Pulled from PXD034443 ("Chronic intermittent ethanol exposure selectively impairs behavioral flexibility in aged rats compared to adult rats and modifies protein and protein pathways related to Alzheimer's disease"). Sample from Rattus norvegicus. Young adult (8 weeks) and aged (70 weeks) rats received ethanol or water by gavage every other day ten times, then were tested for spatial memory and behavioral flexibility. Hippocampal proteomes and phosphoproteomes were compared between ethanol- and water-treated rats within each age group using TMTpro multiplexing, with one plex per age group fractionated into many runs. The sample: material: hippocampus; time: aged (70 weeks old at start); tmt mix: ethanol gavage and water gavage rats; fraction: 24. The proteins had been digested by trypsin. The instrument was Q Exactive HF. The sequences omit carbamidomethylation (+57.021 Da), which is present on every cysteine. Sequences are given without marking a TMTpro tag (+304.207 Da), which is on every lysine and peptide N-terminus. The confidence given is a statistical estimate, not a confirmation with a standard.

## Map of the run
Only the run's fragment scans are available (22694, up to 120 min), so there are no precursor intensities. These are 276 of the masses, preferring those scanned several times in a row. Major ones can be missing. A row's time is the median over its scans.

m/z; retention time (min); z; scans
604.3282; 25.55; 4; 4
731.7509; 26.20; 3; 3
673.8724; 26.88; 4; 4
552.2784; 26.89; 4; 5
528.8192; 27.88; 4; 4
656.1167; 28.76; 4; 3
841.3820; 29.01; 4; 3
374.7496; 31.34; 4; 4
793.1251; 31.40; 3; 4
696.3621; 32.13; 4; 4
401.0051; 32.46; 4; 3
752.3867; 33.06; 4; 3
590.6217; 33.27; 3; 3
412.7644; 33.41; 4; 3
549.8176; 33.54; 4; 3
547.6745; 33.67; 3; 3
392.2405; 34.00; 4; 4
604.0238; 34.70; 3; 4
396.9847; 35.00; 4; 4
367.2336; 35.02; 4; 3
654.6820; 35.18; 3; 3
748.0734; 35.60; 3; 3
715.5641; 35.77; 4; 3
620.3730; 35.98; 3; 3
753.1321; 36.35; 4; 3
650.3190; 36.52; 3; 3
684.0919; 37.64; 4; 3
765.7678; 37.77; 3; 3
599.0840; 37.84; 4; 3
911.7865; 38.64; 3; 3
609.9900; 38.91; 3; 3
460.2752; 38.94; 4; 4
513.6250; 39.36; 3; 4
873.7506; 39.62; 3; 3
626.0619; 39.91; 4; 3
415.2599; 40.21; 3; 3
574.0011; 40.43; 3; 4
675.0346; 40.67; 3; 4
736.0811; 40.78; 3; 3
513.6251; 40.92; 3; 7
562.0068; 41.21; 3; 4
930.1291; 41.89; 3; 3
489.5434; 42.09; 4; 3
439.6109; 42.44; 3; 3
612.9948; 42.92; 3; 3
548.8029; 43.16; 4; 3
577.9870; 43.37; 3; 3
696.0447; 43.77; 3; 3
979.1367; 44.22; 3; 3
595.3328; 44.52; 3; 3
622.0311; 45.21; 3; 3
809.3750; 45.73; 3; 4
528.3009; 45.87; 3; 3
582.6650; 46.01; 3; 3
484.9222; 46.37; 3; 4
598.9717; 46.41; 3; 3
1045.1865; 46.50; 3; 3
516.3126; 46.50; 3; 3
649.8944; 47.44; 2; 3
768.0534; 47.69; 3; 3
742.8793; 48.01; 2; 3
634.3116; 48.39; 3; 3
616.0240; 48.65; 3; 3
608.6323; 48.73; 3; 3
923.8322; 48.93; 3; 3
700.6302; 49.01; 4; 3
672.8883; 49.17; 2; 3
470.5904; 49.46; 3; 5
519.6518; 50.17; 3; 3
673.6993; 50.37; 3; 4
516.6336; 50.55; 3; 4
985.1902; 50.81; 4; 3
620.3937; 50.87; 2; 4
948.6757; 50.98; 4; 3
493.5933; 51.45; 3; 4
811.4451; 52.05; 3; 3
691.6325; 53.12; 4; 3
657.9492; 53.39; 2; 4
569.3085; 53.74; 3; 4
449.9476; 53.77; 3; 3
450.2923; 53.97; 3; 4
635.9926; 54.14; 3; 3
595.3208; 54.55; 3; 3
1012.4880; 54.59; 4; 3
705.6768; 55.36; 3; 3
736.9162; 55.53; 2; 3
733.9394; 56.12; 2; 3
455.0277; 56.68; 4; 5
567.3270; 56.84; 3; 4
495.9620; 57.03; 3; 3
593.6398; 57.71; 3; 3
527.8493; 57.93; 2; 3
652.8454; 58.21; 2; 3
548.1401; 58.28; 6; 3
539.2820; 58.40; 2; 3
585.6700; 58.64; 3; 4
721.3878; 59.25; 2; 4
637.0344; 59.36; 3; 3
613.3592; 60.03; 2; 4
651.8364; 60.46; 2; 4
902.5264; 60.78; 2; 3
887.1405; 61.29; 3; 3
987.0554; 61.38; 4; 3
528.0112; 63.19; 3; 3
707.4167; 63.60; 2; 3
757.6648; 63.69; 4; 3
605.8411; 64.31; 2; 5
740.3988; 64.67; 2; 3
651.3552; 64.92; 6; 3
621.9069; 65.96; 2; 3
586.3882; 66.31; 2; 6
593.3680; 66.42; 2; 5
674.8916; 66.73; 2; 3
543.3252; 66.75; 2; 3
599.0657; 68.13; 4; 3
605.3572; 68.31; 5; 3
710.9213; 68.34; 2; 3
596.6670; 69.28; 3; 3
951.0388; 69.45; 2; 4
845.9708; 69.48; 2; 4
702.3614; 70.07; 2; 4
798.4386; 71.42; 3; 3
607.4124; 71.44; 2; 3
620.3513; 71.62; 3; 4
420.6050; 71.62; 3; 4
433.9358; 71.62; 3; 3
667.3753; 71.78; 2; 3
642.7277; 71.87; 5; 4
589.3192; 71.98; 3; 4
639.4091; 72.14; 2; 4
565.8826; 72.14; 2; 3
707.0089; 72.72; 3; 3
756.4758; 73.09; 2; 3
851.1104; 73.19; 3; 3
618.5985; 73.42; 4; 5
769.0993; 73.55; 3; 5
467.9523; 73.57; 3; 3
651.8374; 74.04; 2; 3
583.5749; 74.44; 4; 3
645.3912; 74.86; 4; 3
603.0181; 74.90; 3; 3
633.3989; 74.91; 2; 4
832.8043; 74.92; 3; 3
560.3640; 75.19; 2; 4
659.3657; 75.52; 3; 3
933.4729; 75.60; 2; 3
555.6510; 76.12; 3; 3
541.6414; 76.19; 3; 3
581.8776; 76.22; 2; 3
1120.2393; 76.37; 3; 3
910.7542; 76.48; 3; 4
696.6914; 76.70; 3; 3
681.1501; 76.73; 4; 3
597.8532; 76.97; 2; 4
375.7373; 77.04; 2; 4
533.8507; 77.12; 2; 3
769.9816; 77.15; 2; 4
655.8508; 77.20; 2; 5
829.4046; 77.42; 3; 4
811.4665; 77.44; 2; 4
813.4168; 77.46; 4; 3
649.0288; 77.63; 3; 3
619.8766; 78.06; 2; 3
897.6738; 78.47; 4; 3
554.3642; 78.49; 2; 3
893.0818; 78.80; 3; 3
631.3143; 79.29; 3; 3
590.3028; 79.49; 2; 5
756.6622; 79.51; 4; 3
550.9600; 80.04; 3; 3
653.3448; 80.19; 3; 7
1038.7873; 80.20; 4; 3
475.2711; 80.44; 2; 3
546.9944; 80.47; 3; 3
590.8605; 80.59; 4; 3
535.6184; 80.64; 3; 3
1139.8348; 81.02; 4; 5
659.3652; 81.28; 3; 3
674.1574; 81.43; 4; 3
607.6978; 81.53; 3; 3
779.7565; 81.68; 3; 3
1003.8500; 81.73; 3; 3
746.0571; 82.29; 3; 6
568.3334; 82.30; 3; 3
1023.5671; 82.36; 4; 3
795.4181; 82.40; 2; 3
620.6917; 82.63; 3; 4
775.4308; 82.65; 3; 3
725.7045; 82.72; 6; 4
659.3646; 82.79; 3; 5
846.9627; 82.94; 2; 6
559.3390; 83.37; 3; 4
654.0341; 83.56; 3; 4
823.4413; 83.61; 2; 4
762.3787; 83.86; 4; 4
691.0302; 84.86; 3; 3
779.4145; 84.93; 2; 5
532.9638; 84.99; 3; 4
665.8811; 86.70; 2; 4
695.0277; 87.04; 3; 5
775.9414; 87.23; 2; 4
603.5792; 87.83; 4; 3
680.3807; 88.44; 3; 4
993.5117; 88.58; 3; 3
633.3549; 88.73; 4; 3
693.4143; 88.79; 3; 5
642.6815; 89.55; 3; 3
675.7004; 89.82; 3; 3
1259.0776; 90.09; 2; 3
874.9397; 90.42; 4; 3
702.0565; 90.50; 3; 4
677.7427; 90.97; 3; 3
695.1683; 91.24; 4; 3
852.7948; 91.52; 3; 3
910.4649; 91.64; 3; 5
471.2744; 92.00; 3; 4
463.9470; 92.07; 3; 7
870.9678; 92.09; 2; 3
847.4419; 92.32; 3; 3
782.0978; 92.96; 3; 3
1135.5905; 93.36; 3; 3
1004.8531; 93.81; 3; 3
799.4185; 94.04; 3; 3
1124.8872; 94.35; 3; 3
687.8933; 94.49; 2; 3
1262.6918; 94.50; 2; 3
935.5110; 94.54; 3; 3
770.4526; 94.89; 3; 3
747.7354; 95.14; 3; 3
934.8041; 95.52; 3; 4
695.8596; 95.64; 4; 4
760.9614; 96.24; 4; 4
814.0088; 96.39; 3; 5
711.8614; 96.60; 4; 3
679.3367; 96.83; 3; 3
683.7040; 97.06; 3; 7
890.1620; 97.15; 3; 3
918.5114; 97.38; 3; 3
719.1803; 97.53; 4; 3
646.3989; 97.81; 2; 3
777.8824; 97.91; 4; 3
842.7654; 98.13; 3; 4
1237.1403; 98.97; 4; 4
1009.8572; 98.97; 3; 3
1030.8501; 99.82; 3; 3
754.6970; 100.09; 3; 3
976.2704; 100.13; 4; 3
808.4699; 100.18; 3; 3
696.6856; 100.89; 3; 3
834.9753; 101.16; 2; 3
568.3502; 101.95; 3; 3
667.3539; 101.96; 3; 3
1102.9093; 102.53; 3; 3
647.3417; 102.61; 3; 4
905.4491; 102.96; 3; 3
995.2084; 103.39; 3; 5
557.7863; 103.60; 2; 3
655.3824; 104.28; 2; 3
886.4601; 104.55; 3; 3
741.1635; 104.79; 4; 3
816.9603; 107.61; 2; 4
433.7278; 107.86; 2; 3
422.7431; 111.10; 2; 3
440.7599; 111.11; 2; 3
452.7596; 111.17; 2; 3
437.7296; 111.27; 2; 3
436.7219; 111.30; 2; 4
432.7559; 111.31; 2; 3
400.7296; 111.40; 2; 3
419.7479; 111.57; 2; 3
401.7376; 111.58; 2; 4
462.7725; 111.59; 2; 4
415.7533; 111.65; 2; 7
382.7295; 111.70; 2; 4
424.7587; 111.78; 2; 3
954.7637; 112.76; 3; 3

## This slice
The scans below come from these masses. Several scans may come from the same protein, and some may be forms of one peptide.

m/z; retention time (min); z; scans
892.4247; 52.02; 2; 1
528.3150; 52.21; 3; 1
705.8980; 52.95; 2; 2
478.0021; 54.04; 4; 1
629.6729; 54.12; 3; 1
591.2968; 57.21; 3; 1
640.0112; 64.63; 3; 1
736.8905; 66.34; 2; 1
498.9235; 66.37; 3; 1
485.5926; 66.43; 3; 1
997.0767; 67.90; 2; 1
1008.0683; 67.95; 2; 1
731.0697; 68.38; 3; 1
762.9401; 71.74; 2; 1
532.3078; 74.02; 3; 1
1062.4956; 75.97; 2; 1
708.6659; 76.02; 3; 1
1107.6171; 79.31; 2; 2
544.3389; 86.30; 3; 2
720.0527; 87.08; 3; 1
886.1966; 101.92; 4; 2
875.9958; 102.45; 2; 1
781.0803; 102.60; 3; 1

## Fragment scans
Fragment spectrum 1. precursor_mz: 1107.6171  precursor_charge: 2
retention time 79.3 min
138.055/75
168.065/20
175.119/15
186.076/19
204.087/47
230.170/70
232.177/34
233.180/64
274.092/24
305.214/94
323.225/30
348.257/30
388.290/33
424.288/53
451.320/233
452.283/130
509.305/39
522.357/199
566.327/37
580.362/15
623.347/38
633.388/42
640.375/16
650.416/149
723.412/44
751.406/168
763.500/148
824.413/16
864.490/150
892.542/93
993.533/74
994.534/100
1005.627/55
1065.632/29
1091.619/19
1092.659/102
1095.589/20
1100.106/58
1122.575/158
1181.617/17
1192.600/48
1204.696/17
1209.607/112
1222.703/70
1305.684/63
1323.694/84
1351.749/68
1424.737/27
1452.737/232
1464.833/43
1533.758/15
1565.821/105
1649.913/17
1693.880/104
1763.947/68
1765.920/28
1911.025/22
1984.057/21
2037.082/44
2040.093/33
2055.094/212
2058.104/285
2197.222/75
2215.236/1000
Best match: FGGGQLEESLELQAK
Conf.: almost certain
From: Methionine--tRNA ligase, cytoplasmic (Mars1, A0A8I5ZKR4)
Matched peaks:
ion	m/z
whole tag	305.214
a1	424.288
y1	451.320
b1	452.283
b2	509.305
y2	522.357
b3	566.327
b4	623.347
y3-17	633.388
y3	650.416
y10-18^2	723.412
b5	751.406
y4	763.500
b6	864.490
y5	892.542
b7	993.533
y6	1005.627
y7	1092.659
b8	1122.575
a9	1181.617
b9	1209.607

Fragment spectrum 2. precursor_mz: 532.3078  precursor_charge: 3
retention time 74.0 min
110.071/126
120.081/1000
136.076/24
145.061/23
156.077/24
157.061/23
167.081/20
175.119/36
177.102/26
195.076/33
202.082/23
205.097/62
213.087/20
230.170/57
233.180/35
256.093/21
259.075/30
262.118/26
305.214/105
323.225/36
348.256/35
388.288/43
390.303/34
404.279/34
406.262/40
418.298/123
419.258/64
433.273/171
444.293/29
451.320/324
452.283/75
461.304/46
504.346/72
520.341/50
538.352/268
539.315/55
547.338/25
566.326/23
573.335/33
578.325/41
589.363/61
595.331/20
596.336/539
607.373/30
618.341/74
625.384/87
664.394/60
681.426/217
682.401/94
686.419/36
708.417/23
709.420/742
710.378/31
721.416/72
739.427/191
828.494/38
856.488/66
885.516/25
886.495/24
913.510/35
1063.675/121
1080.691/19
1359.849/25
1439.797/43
Best match: FSGLFGGSSK
Conf.: almost certain
From: Alpha-soluble NSF attachment protein (Napa, P54921)
Matched peaks:
ion	m/z
immonium F	120.081
internal-SG	145.061
internal-FG-28	177.102
internal-GGS	202.082
internal-FG	205.097
internal-FGG	262.118
whole tag	305.214
y1	451.320
b1	452.283
y2-18	520.341
y2	538.352
b2	539.315
b3-18	578.325
b3	596.336
y3-18	607.373
y3	625.384
y4-18	664.394
a4	681.426
y4	682.401
b4	709.420
y5-18	721.416
y5	739.427
a5	828.494
b5	856.488
a6	885.516
y6	886.495
b6	913.510

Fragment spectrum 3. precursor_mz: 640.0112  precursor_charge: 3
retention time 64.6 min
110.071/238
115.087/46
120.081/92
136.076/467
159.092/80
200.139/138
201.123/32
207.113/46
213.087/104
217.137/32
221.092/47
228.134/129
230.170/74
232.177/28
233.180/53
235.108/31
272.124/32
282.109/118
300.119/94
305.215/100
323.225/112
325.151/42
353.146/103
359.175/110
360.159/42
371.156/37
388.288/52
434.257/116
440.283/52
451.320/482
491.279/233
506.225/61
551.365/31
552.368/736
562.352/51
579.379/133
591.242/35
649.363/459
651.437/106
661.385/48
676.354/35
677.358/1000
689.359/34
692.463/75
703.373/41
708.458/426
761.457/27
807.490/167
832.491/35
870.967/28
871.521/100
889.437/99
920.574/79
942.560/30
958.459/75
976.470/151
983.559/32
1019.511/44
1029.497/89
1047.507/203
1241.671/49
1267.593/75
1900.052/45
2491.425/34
Best match: EGWPN(+0.98)SAYGVTK
Conf.: almost certain
From: Carbonyl reductase [NADPH] 1 (Cbr1, P47727)
Matched peaks:
ion	m/z
immonium Y	136.076
immonium W	159.092
internal-VT	201.123
internal-AY-28	207.113
internal-PN(+0.98)	213.087
internal-YG	221.092
internal-AY	235.108
internal-PN(+0.98)S-18	282.109
internal-PN(+0.98)S	300.119
whole tag	305.215
internal-PN(+0.98)SA	371.156
b1	434.257
y1	451.320
b2	491.279
y2	552.368
internal-PN(+0.98)SAYG	591.242
a3	649.363
y3	651.437
b3	677.358
y4	708.458
y5	871.521
b5	889.437
y6	942.560
b6-18	958.459
b6	976.470
a7	1019.511
b7-18	1029.497
b7	1047.507
y9	1241.671
b9	1267.593

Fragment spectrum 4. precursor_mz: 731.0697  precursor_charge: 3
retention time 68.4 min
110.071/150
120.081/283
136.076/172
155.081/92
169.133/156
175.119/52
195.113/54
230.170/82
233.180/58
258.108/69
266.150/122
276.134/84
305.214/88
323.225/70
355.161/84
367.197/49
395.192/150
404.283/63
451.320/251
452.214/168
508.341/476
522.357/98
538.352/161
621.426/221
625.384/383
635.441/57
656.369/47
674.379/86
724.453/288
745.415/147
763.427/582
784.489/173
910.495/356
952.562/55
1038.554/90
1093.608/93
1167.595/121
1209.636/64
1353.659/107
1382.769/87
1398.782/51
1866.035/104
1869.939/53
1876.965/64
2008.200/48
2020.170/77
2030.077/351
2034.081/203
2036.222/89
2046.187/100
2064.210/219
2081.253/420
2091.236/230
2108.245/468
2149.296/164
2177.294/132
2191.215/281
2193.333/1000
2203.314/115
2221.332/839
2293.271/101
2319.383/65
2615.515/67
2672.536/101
Best match: VNSSAFQEADIVSSK picked at isotope +1
Conf.: almost certain
From: Protocadherin 10 (Pcdh10, D3ZRX7)
Matched peaks:
ion	m/z
immonium F	120.081
whole tag	305.214
b1	404.283
y1	451.320
y2	538.352
y3	625.384
b4-18	674.379
y4	724.453
b5-18	745.415
b5	763.427
b6	910.495
y6	952.562
b7	1038.554
b8	1167.595
b10	1353.659

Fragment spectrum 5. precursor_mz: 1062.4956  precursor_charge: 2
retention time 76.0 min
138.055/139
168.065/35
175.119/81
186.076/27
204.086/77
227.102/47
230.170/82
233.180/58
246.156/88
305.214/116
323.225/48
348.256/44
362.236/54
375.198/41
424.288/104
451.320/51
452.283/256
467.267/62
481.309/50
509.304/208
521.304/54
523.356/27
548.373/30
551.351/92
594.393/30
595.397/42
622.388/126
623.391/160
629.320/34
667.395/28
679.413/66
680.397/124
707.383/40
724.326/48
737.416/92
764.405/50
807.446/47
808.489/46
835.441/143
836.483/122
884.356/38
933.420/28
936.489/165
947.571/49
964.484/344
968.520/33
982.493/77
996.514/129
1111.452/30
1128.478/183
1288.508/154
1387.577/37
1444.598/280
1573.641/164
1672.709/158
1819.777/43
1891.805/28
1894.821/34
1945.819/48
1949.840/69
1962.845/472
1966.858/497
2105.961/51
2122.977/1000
Best match: FVEGVCPFCGYEEAR
Conf.: almost certain
From: Methionine--tRNA ligase, cytoplasmic (Mars1, A0A8I5ZKR4)
Matched peaks:
ion	m/z
y1	175.119
y2	246.156
whole tag	305.214
y3	375.198
a1	424.288
b1	452.283
a2	523.356
b2	551.351
b3	680.397
y6	724.326
b4	737.416
a5	808.489
b5	836.483
y7	884.356
a6	968.520
b6	996.514
y9-17	1111.452
y9	1128.478
y10	1288.508
y11	1387.577
y12	1444.598
y13	1573.641
y14	1672.709

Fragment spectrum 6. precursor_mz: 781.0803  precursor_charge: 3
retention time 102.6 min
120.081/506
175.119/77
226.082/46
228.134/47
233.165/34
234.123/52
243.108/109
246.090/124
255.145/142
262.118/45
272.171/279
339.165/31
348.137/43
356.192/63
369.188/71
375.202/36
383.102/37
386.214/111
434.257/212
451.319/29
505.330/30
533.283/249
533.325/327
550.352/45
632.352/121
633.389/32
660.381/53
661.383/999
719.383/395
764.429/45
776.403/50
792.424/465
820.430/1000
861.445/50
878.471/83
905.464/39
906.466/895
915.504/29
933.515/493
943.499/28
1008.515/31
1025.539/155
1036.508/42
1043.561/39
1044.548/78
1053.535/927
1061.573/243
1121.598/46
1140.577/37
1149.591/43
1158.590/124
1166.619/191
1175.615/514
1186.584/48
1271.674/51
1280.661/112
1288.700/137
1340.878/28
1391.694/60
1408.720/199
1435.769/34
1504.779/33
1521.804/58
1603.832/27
Best match: EVQMNFLNQLTSVFNPR
Conf.: almost certain
From: E3 ubiquitin-protein ligase UBR4 (Ubr4, Q2TL32)
Matched peaks:
ion	m/z
immonium F	120.081
y1	175.119
internal-VQ	228.134
internal-NF-28	234.123
internal-NQ	243.108
internal-MN	246.090
y2-17	255.145
internal-NF	262.118
y2	272.171
internal-LNQ	356.192
y3-17	369.188
internal-NFL	375.202
y3	386.214
b1	434.257
a2	505.330
y4	533.283
b2	533.325
y5	632.352
a3	633.389
b3	661.383
y6	719.383
a4	764.429
b4	792.424
y7	820.430
a5	878.471
b5	906.466
y8-18	915.504
y8	933.515
a6	1025.539
b6-17	1036.508
y9-18	1043.561
y9-17	1044.548
b6	1053.535
y9	1061.573
b7-17	1149.591
y10-17	1158.590
b7	1166.619
y10	1175.615
y11-17	1271.674
b8	1280.661
y11	1288.700
b9-17	1391.694
b9	1408.720
y12	1435.769
b10-17	1504.779
b10	1521.804

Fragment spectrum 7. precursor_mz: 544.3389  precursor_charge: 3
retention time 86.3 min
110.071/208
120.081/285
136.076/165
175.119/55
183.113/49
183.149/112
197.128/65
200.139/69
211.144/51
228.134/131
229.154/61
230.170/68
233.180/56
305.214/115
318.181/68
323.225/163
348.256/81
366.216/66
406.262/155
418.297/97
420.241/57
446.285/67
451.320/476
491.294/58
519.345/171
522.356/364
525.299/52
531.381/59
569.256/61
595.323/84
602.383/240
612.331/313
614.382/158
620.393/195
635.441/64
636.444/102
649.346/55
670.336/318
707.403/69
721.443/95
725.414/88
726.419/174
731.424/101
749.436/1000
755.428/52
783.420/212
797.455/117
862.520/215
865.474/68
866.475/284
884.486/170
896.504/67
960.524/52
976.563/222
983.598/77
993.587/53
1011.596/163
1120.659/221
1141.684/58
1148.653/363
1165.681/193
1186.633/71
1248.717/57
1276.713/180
Best match: GYSLASLLAK
Conf.: almost certain
From: Dual E2 ubiquitin-conjugating enzyme/E3 ubiquitin-protein ligase BIRC6 (Birc6, A0A0G2JZ53)
Matched peaks:
ion	m/z
immonium Y	136.076
whole tag	305.214
y1	451.320
y2	522.356
b2	525.299
b3	612.331
y3	635.441
b4-18	707.403
b4	725.414
b6-18	865.474

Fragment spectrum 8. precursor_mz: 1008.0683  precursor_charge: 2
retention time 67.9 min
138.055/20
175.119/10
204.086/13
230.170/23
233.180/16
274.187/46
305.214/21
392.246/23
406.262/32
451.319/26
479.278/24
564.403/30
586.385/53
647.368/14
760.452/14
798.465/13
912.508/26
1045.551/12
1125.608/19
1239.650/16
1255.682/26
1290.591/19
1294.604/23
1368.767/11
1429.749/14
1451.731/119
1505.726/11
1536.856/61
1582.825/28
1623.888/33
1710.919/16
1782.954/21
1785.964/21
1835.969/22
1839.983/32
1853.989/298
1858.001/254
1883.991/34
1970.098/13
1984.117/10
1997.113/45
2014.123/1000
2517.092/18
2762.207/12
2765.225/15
Best match: SSPAITLENPDIK + a sodium ion in place of a proton (+21.982 Da) (site open)
Conf.: highly likely
From: NADH-cytochrome b5 reductase 3 (Cyb5r3, P20070)
Matched peaks:
ion	m/z
whole tag	305.214
b1	392.246
y1	451.319
b2	479.278
y2	564.403
b4	647.368
b5	760.452
y4	798.465
y5	912.508
y8	1255.682
y9	1368.767
b11	1451.731
y11	1536.856
y12	1623.888

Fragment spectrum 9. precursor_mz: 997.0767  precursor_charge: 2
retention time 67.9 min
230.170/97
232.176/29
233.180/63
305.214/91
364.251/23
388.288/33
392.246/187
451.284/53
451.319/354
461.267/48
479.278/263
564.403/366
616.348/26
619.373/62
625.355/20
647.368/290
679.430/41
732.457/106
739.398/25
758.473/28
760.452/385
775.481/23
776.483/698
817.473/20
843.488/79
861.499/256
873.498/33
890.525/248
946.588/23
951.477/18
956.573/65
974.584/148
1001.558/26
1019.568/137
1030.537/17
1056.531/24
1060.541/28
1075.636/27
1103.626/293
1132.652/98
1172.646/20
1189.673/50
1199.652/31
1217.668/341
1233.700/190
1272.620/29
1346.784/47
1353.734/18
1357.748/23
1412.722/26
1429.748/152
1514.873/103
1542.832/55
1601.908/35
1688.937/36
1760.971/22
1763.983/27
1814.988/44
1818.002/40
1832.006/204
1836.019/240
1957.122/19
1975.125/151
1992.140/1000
Relative to scan 8, this peptide measures about 21.98 Da lighter. Shared peaks include scan 8's b1, b2, b4, b5, y1 and y2. Moved by the same mass: scan 8's b11 to 1429.748, y4 to 776.483, y5 to 890.525, y8 to 1233.700, y9 to 1346.784.
Best match: SSPAITLENPDIK
Conf.: almost certain
From: NADH-cytochrome b5 reductase 3 (Cyb5r3, P20070)
Matched peaks:
ion	m/z
whole tag	305.214
a1	364.251
b1	392.246
a2	451.284
y1	451.319
b2-18	461.267
b2	479.278
y2	564.403
a4	619.373
internal-PAITLE	625.355
b4	647.368
y3	679.430
a5	732.457
y4-18	758.473
b5	760.452
y4	776.483
b6-18	843.488
b6	861.499
y5-17	873.498
y5	890.525
a7	946.588
b7-18	956.573
b7	974.584
y6-18	1001.558
y6	1019.568
a8	1075.636
b8	1103.626
y7	1132.652
a9	1189.673
b9-18	1199.652
b9	1217.668
y8	1233.700
y9	1346.784
b11-17	1412.722
b11	1429.748
y11	1514.873
b12	1542.832
y12	1601.908

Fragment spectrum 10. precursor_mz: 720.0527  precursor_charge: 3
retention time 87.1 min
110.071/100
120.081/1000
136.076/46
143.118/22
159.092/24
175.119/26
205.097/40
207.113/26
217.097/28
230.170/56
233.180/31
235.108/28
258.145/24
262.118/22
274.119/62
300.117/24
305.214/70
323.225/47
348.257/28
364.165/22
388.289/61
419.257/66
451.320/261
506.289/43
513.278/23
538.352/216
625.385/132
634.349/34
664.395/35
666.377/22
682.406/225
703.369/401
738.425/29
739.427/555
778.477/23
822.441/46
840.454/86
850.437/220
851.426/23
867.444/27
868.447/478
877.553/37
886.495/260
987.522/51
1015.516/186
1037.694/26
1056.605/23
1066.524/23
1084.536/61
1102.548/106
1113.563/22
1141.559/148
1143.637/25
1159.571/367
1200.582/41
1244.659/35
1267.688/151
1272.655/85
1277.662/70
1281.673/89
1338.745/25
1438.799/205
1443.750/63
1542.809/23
Against scan 2, the neutral mass is about 563.23 Da heavier. Shared peaks include scan 2's y1, y2, y3, y4, y5 and y6. Shifted by that mass: scan 2's b1 to 1015.516 (b6 here), b2 to 1102.548 (b7 here), b3 to 1159.571 (b8 here), b4 to 1272.655 (b9 here).
Best match: NSQSFFSGLFGGSSK
Conf.: almost certain
From: Alpha-soluble NSF attachment protein (Napa, P54921)
Matched peaks:
ion	m/z
immonium F	120.081
internal-FG	205.097
internal-SF-28	207.113
internal-SF-18	217.097
internal-SF	235.108
internal-SGL	258.145
internal-FGG	262.118
whole tag	305.214
b1	419.257
y1	451.320
b2	506.289
y2	538.352
y3	625.385
b3	634.349
y4-18	664.395
y4	682.406
b4-18	703.369
y5	739.427
a5	840.454
b5-18	850.437
b5-17	851.426
b5	868.447
y6	886.495
a6	987.522
b6	1015.516
y8	1056.605
b7-18	1084.536
b7	1102.548
b8-18	1141.559
y9	1143.637
b8	1159.571
a9	1244.659
b9	1272.655

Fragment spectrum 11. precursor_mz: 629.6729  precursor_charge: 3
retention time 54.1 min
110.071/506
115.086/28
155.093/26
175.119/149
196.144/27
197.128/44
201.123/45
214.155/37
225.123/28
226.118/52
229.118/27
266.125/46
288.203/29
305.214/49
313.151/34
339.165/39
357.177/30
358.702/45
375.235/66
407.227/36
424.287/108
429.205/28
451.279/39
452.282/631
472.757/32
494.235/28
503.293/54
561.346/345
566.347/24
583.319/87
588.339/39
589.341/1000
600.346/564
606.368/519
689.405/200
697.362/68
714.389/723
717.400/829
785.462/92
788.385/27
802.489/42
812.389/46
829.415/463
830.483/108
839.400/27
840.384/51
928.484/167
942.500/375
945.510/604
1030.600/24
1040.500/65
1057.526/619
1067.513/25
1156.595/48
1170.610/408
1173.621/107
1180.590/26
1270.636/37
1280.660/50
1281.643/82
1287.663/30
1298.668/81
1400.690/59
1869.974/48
Best match: FHQLDIDNPQSIR
Conf.: almost certain
From: Carbonyl reductase [NADPH] 1 (Cbr1, P47727) (or a close relative)
Matched peaks:
ion	m/z
immonium H	110.071
y1	175.119
internal-SI	201.123
internal-PQ	226.118
internal-LD	229.118
internal-HQ	266.125
y2	288.203
whole tag	305.214
internal-PQS	313.151
internal-QLD	357.177
y3	375.235
a1	424.287
b1	452.282
internal-HQLD	494.235
y4	503.293
a2	561.346
y5-17	583.319
b2	589.341
y5	600.346
a3	689.405
y6-17	697.362
y6	714.389
b3	717.400
a4	802.489
y7-17	812.389
y7	829.415
b4	830.483
b5-17	928.484
y8	942.500
b5	945.510
y9-17	1040.500
y9	1057.526
b7-17	1156.595
y10	1170.610
b7	1173.621
b8-17	1270.636
y11-18	1280.660
y11-17	1281.643
b8	1287.663
y11	1298.668

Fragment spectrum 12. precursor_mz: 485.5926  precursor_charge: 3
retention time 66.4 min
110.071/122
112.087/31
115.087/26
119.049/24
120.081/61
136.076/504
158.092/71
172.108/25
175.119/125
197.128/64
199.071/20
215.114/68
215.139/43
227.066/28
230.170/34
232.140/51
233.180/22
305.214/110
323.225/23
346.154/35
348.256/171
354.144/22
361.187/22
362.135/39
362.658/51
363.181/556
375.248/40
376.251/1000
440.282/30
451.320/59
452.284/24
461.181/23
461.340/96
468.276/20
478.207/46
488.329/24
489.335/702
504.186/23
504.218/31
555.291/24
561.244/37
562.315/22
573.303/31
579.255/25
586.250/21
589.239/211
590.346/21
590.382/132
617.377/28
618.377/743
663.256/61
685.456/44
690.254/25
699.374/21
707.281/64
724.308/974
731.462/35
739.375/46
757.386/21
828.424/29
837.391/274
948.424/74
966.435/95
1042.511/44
Best match: AIEIYT(-18.01)DMGR
Conf.: more likely than not
From: Alpha-soluble NSF attachment protein (Napa, P54921), if the peptide is right
Matched peaks:
ion	m/z
immonium R-17	112.087
immonium Y	136.076
y1-17	158.092
y1	175.119
internal-T(-18.01)D	199.071
y2-17	215.114
y2	232.140
whole tag	305.214
y3-17	346.154
a1	348.256
y6-17^2	354.144
internal-YT(-18.01)D	362.135
y6^2	362.658
y3	363.181
b1	376.251
y4-17	461.181
a2	461.340
y4	478.207
b2	489.335
y5	561.244
a3	590.382
b3	618.377
y6-17	707.281
y6	724.308
b4	731.462
y7	837.391
y8-18	948.424
y8	966.435

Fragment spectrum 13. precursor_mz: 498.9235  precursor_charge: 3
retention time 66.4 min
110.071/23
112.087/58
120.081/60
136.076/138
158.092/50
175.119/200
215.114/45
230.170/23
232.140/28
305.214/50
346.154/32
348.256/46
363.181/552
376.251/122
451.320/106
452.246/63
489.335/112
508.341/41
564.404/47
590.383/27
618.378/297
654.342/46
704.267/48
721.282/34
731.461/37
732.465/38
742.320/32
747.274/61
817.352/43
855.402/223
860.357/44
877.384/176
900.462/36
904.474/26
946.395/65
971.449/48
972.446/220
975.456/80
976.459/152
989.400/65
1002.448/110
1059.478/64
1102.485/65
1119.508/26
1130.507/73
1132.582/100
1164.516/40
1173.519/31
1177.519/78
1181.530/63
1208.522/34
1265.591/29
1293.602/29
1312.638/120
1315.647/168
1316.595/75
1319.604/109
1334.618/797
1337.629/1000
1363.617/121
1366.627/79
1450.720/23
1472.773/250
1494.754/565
Best match: AIEIYTDMGR and a sodium ion in place of a proton (+21.982 Da), position not fixed by the fragments
Conf.: highly likely
From: Alpha-soluble NSF attachment protein (Napa, P54921)
Matched peaks:
ion	m/z
immonium R-17	112.087
immonium Y	136.076
y1-17	158.092
y1	175.119
y2-17	215.114
y2	232.140
whole tag	305.214
y3-17	346.154
a1	348.256
y3	363.181
b1	376.251
b2	489.335
y6	742.320
y7	855.402
y8-17	989.400
y9-17	1102.485
y9	1119.508
b7	1132.582
parent	1494.754

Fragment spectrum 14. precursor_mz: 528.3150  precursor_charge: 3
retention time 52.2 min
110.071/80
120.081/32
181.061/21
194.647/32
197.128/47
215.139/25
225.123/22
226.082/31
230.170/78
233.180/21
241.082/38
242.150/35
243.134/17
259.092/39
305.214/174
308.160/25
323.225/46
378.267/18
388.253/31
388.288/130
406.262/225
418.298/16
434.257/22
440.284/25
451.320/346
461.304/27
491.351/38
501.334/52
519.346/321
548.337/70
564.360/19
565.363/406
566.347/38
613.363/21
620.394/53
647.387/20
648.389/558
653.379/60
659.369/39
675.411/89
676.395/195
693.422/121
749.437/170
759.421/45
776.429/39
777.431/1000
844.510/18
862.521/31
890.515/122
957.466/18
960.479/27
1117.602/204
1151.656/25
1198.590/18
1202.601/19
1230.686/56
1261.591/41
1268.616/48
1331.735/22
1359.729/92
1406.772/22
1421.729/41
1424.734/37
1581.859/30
Best match: TIEELQNK
Conf.: almost certain
From: Keratin, type I cytoskeletal 17 (KRT17, Q04695, Homo sapiens) (or a close relative), a common contaminant
Matched peaks:
ion	m/z
internal-IE-28	215.139
internal-IE-18	225.123
internal-EE-18	241.082
internal-LQ	242.150
internal-IE	243.134
internal-EE	259.092
whole tag	305.214
a1	378.267
b1	406.262
y1	451.320
a2	491.351
b2-18	501.334
b2	519.346
y2-17	548.337
y2	565.363
a3	620.394
b3	648.389
y3-18	675.411
y3-17	676.395
y3	693.422
a4	749.437
b4-18	759.421
b4	777.431
a5	862.521
b5	890.515

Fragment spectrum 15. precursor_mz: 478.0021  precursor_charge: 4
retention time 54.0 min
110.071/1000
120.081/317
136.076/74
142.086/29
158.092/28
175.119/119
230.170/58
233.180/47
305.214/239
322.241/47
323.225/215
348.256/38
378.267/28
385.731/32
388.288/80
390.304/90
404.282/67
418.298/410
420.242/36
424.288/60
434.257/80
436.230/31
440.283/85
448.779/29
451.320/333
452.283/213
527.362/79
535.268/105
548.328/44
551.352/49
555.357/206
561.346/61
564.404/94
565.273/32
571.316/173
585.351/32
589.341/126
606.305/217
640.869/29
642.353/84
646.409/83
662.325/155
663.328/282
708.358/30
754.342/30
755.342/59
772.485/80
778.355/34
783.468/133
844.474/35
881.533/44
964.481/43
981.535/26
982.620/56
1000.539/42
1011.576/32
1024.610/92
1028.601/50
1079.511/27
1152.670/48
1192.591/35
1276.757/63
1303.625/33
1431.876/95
Against scan 11, the neutral mass is about 21.98 Da heavier. Shared peaks include that scan's b1, b2 and y1. Moved by the same mass: that scan's y8 to 964.481, y9 to 1079.511, y10 to 1192.591.
Best match: FHQLDIDNPQSIR plus a sodium ion in place of a proton (+21.982 Da), site not determined
Conf.: more likely than not
From: Carbonyl reductase [NADPH] 1 (Cbr1, P47727) (or a close relative), if the peptide is right
Matched peaks:
ion	m/z
immonium H	110.071
immonium F	120.081
y1-17	158.092
y1	175.119
whole tag	305.214
a1	424.288
b1	452.283
a2	561.346
b2	589.341
y8	964.481
y9	1079.511
y10	1192.591
y11-17	1303.625

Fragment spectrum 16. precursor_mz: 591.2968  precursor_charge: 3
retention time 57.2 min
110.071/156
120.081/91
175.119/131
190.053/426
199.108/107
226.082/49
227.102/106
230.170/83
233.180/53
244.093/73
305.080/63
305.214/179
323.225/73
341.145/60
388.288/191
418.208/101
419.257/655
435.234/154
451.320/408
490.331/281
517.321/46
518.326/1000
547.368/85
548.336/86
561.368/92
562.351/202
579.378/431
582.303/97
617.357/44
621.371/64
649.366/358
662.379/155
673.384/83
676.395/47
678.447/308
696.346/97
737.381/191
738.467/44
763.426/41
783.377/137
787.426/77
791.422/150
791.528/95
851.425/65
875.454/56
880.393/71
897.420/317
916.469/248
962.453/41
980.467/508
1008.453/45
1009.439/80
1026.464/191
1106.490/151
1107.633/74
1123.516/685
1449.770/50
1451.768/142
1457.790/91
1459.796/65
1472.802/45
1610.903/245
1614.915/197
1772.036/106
Best match: NVMPENSNFPYR
Conf.: almost certain
From: Adenylate kinase 5 (Ak5, A0A8I6GL77)
Matched peaks:
ion	m/z
immonium F	120.081
y1	175.119
internal-PE-28	199.108
internal-EN-18	226.082
internal-PE	227.102
internal-EN	244.093
whole tag	305.214
internal-PEN	341.145
y3-17	418.208
b1	419.257
y3	435.234
a2	490.331
b2	518.326
y4	582.303
a3	621.371
b3	649.366
y5	696.346
y6	783.377
b5	875.454
y7-17	880.393
y7	897.420
y8-18	1008.453
y8-17	1009.439
y8	1026.464
y9-17	1106.490
y9	1123.516

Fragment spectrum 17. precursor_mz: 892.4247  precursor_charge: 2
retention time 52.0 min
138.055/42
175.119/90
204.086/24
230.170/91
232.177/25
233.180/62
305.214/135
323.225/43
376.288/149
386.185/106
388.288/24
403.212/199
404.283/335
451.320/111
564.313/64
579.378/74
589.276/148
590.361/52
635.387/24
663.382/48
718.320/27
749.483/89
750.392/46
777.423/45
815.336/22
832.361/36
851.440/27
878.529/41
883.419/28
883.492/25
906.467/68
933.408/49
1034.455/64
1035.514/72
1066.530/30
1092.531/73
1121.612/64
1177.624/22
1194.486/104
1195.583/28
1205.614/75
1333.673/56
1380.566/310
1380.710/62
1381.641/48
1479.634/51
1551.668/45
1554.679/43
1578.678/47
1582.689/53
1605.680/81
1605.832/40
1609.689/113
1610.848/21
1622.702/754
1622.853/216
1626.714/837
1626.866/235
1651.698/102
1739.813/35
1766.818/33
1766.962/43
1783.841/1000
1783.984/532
Best match: VWCTTNEGEPMR
Conf.: almost certain
From: E3 ubiquitin-protein ligase UBR4 (Ubr4, Q2TL32)
Matched peaks:
ion	m/z
y1	175.119
whole tag	305.214
a1	376.288
y3-17	386.185
y3	403.212
b1	404.283
y5	589.276
b2	590.361
y6	718.320
b3	750.392
y7-17	815.336
y7	832.361
b4	851.440
parent-18^2	883.419
y8	933.408
y9	1034.455
b6	1066.530
y10	1194.486
b7	1195.583
y11	1380.566
b9	1381.641
parent	1783.841

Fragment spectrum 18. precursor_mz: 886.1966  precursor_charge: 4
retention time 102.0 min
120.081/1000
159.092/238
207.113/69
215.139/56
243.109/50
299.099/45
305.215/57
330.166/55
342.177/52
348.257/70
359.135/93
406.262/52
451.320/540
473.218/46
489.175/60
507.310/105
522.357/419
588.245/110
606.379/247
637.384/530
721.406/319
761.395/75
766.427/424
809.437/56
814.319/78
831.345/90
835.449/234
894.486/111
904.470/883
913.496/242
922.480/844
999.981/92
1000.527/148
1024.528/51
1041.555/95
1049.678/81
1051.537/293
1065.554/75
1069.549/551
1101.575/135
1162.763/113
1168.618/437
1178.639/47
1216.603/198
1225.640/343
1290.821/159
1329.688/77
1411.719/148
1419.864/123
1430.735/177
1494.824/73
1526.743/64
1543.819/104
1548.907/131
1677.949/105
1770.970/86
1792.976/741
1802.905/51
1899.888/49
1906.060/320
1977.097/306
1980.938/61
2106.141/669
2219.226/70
Best match: TTVDNSFVGWDMQNVITLDTSFEDAK
Conf.: almost certain
From: Glutamate receptor ionotropic, NMDA 2A (Grin2a, Q00959)
Matched peaks:
ion	m/z
immonium F	120.081
immonium W	159.092
internal-IT	215.139
internal-QN	243.109
whole tag	305.215
internal-TLD	330.166
internal-QNV	342.177
internal-GWD	359.135
b1	406.262
y1	451.320
internal-MQNV	473.218
internal-DMQN	489.175
b2	507.310
y2	522.357
b3	606.379
y3	637.384
b4	721.406
y4	766.427
b5	835.449
a6	894.486
b6-18	904.470
y5	913.496
b6	922.480
y6	1000.527
a7	1041.555
b7-18	1051.537
b7	1069.549
y7	1101.575
b8	1168.618
y8	1216.603
b9	1225.640
y9	1329.688
b10	1411.719
y10	1430.735
b11	1526.743
y11	1543.819
b14	1899.888
b15-18	1980.938

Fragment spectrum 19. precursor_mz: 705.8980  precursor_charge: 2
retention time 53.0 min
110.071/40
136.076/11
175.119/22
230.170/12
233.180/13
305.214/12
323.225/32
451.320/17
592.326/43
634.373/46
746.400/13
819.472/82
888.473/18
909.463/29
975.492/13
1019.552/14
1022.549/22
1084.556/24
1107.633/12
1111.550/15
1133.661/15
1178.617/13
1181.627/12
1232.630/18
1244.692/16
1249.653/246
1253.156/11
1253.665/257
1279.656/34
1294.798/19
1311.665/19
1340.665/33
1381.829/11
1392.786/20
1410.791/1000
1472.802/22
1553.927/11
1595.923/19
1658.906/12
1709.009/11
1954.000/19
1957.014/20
Best match: SAEPGYLLTR
Conf.: highly likely
From: Protocadherin 10 (Pcdh10, D3ZRX7)
Matched peaks:
ion	m/z
immonium Y	136.076
y1	175.119
whole tag	305.214
b3	592.326
b5	746.400
y7	819.472
b6	909.463
y9	1019.552
b7	1022.549
parent	1410.791

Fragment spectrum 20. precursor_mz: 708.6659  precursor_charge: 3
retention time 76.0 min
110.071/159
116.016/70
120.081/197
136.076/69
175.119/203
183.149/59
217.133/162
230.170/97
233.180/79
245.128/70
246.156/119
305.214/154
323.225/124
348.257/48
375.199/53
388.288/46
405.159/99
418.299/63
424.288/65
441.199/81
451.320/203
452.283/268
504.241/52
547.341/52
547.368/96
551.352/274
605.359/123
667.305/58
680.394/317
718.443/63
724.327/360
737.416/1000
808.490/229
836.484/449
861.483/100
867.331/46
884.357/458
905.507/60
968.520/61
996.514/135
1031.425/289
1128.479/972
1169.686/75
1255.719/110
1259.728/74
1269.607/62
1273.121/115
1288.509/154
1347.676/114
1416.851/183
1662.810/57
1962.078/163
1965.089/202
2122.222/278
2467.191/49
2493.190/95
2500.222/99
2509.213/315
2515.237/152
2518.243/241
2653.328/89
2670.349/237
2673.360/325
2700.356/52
Same neutral mass as scan 5, at another charge and at about the same time. Shared peaks include scan 5's b6, y1, y2, y3, y6, y7, y9 and y10.
Best match: FVEGVCPFCGYEEAR
Conf.: almost certain
From: Methionine--tRNA ligase, cytoplasmic (Mars1, A0A8I5ZKR4)
Matched peaks:
ion	m/z
immonium F	120.081
immonium Y	136.076
y1	175.119
internal-PF-28	217.133
internal-PF	245.128
y2	246.156
whole tag	305.214
y3	375.199
internal-CPF	405.159
a1	424.288
b1	452.283
y4	504.241
b2	551.352
y5	667.305
b3	680.394
y6	724.327
b4	737.416
a5	808.490
b5	836.484
y7-17	867.331
y7	884.357
a6	968.520
b6	996.514
y8	1031.425
y9	1128.479
y10	1288.509

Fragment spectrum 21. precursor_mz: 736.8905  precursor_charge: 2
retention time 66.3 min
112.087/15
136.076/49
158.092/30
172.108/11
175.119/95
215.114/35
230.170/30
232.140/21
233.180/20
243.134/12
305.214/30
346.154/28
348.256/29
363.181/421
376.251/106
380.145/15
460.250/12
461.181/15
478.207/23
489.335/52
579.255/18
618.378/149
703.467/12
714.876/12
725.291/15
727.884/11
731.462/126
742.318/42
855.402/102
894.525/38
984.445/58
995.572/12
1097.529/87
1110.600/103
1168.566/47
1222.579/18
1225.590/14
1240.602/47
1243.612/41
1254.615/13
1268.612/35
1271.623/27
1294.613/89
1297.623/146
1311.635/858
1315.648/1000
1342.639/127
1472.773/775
Compared with scan 13, the neutral mass is about 21.98 Da lighter. Recurring here: that scan's b1, b2, y1, y2, y3, y6 and y7. Shifted by that mass: that scan's b7 to 1110.600, y9 to 1097.529.
Best match: AIEIYTDMGR
Conf.: almost certain
From: Alpha-soluble NSF attachment protein (Napa, P54921)
Matched peaks:
ion	m/z
immonium R-17	112.087
immonium Y	136.076
y1-17	158.092
y1	175.119
y2-17	215.114
y2	232.140
whole tag	305.214
y3-17	346.154
a1	348.256
y3	363.181
b1	376.251
internal-YTD	380.145
y4-17	461.181
y4	478.207
b2	489.335
y5	579.255
b3	618.378
a4	703.467
y6-17	725.291
parent-18^2	727.884
b4	731.462
y6	742.318
y7	855.402
b5	894.525
y8	984.445
b6	995.572
y9	1097.529
b7	1110.600
parent	1472.773

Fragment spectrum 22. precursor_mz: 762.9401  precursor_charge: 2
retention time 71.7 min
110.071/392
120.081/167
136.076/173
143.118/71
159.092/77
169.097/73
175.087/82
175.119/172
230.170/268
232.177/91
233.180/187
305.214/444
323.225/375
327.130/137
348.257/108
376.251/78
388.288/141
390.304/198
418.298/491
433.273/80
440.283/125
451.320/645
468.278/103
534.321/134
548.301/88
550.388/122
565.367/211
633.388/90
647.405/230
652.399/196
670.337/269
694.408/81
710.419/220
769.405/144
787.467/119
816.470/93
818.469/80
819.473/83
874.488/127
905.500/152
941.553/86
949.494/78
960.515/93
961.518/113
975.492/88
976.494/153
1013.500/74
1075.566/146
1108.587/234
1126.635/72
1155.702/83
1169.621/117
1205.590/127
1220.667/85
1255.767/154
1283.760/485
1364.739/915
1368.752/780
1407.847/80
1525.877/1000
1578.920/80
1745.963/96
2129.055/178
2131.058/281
Best match: LFSYCVK
Conf.: almost certain
From: E3 ubiquitin-protein ligase UBR4 (Ubr4, Q2TL32)
Matched peaks:
ion	m/z
immonium F	120.081
immonium Y	136.076
whole tag	305.214
a1	390.304
b1	418.298
y1	451.320
y2	550.388
b2	565.367
b3	652.399
y3	710.419
y5	960.515
y5 13C	961.518
b5	975.492

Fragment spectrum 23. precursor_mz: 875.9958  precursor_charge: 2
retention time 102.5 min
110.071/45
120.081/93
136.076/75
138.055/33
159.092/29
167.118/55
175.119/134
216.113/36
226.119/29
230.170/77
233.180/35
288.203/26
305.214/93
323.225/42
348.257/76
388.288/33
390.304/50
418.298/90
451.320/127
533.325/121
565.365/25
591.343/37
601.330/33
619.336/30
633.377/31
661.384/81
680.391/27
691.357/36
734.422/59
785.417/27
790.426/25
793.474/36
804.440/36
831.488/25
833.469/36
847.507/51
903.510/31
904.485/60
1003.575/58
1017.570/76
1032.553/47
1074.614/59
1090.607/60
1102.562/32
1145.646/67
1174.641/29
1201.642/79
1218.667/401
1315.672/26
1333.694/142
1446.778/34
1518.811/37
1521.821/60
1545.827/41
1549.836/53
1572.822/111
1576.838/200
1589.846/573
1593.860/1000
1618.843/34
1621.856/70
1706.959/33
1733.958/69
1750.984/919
Best match: unknown

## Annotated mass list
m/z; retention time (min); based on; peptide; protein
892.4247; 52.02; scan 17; VWCTTNEGEPMR; Ubr4
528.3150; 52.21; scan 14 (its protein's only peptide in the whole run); TIEELQNK; KRT17 of Homo sapiens (or a close relative), a contaminant (rests on one peptide)
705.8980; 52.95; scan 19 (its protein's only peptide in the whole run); SAEPGYLLTR; Pcdh10 (rests on one peptide)
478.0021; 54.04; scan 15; FHQLDIDNPQSIR, carrying a sodium ion in place of a proton (+21.982 Da) at an undetermined site (uncertain); Cbr1 (or a close relative), if the peptide is right
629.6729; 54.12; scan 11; FHQLDIDNPQSIR; Cbr1 (or a close relative)
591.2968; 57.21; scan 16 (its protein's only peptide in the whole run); NVMPENSNFPYR; Ak5 (rests on one peptide)
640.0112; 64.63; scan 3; EGWPN(+0.98)SAYGVTK; Cbr1
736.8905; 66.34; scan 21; AIEIYTDMGR; Napa
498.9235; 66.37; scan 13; AIEIYTDMGR and a sodium ion in place of a proton (+21.982 Da), position not fixed by the fragments; Napa
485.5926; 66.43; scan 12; AIEIYT(-18.01)DMGR (uncertain); Napa, if the peptide is right
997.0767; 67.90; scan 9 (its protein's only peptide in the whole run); SSPAITLENPDIK; Cyb5r3 (rests on one peptide)
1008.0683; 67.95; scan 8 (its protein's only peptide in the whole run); SSPAITLENPDIK, carrying a sodium ion in place of a proton (+21.982 Da) at an undetermined site; Cyb5r3 (rests on one peptide)
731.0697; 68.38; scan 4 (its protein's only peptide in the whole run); VNSSAFQEADIVSSK picked at isotope +1; Pcdh10 (rests on one peptide)
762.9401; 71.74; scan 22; LFSYCVK; Ubr4
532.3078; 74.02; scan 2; FSGLFGGSSK; Napa
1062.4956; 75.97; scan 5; FVEGVCPFCGYEEAR; Mars1
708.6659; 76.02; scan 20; FVEGVCPFCGYEEAR; Mars1
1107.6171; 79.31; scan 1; FGGGQLEESLELQAK; Mars1
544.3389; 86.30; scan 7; GYSLASLLAK; Birc6
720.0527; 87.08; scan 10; NSQSFFSGLFGGSSK; Napa
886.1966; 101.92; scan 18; TTVDNSFVGWDMQNVITLDTSFEDAK; Grin2a
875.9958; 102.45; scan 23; unlabelled; -
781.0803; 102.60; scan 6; EVQMNFLNQLTSVFNPR; Ubr4

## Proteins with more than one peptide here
- Scans 1, 5 and 20: 2 peptides of Methionine--tRNA ligase, cytoplasmic (Mars1, A0A8I5ZKR4). These scans cover residues 402-416 and 819-833 of its 910 residues.
- Scans 2, 10, 13 and 21: 3 peptides of Alpha-soluble NSF attachment protein (Napa, P54921). These scans cover residues 23-37 and 107-116 of its 295 residues. Scan 12 may belong here too.
- Scans 3 and 11: 2 peptides of Carbonyl reductase [NADPH] 1 (Cbr1, P47727). These scans cover residues 59-71 and 187-198 of its 277 residues. 1 of the peptides could also come from a close relative. Scan 15 may belong here too.
- Scans 4 and 19: 2 peptides of Protocadherin 10 (Pcdh10, D3ZRX7). These scans cover residues 593-602 and 895-909 of its 1088 residues.
- Scans 6, 17 and 22: 3 peptides of E3 ubiquitin-protein ligase UBR4 (Ubr4, Q2TL32). These scans cover residues 188-204, 4439-4450 and 4522-4528 of its 5194 residues.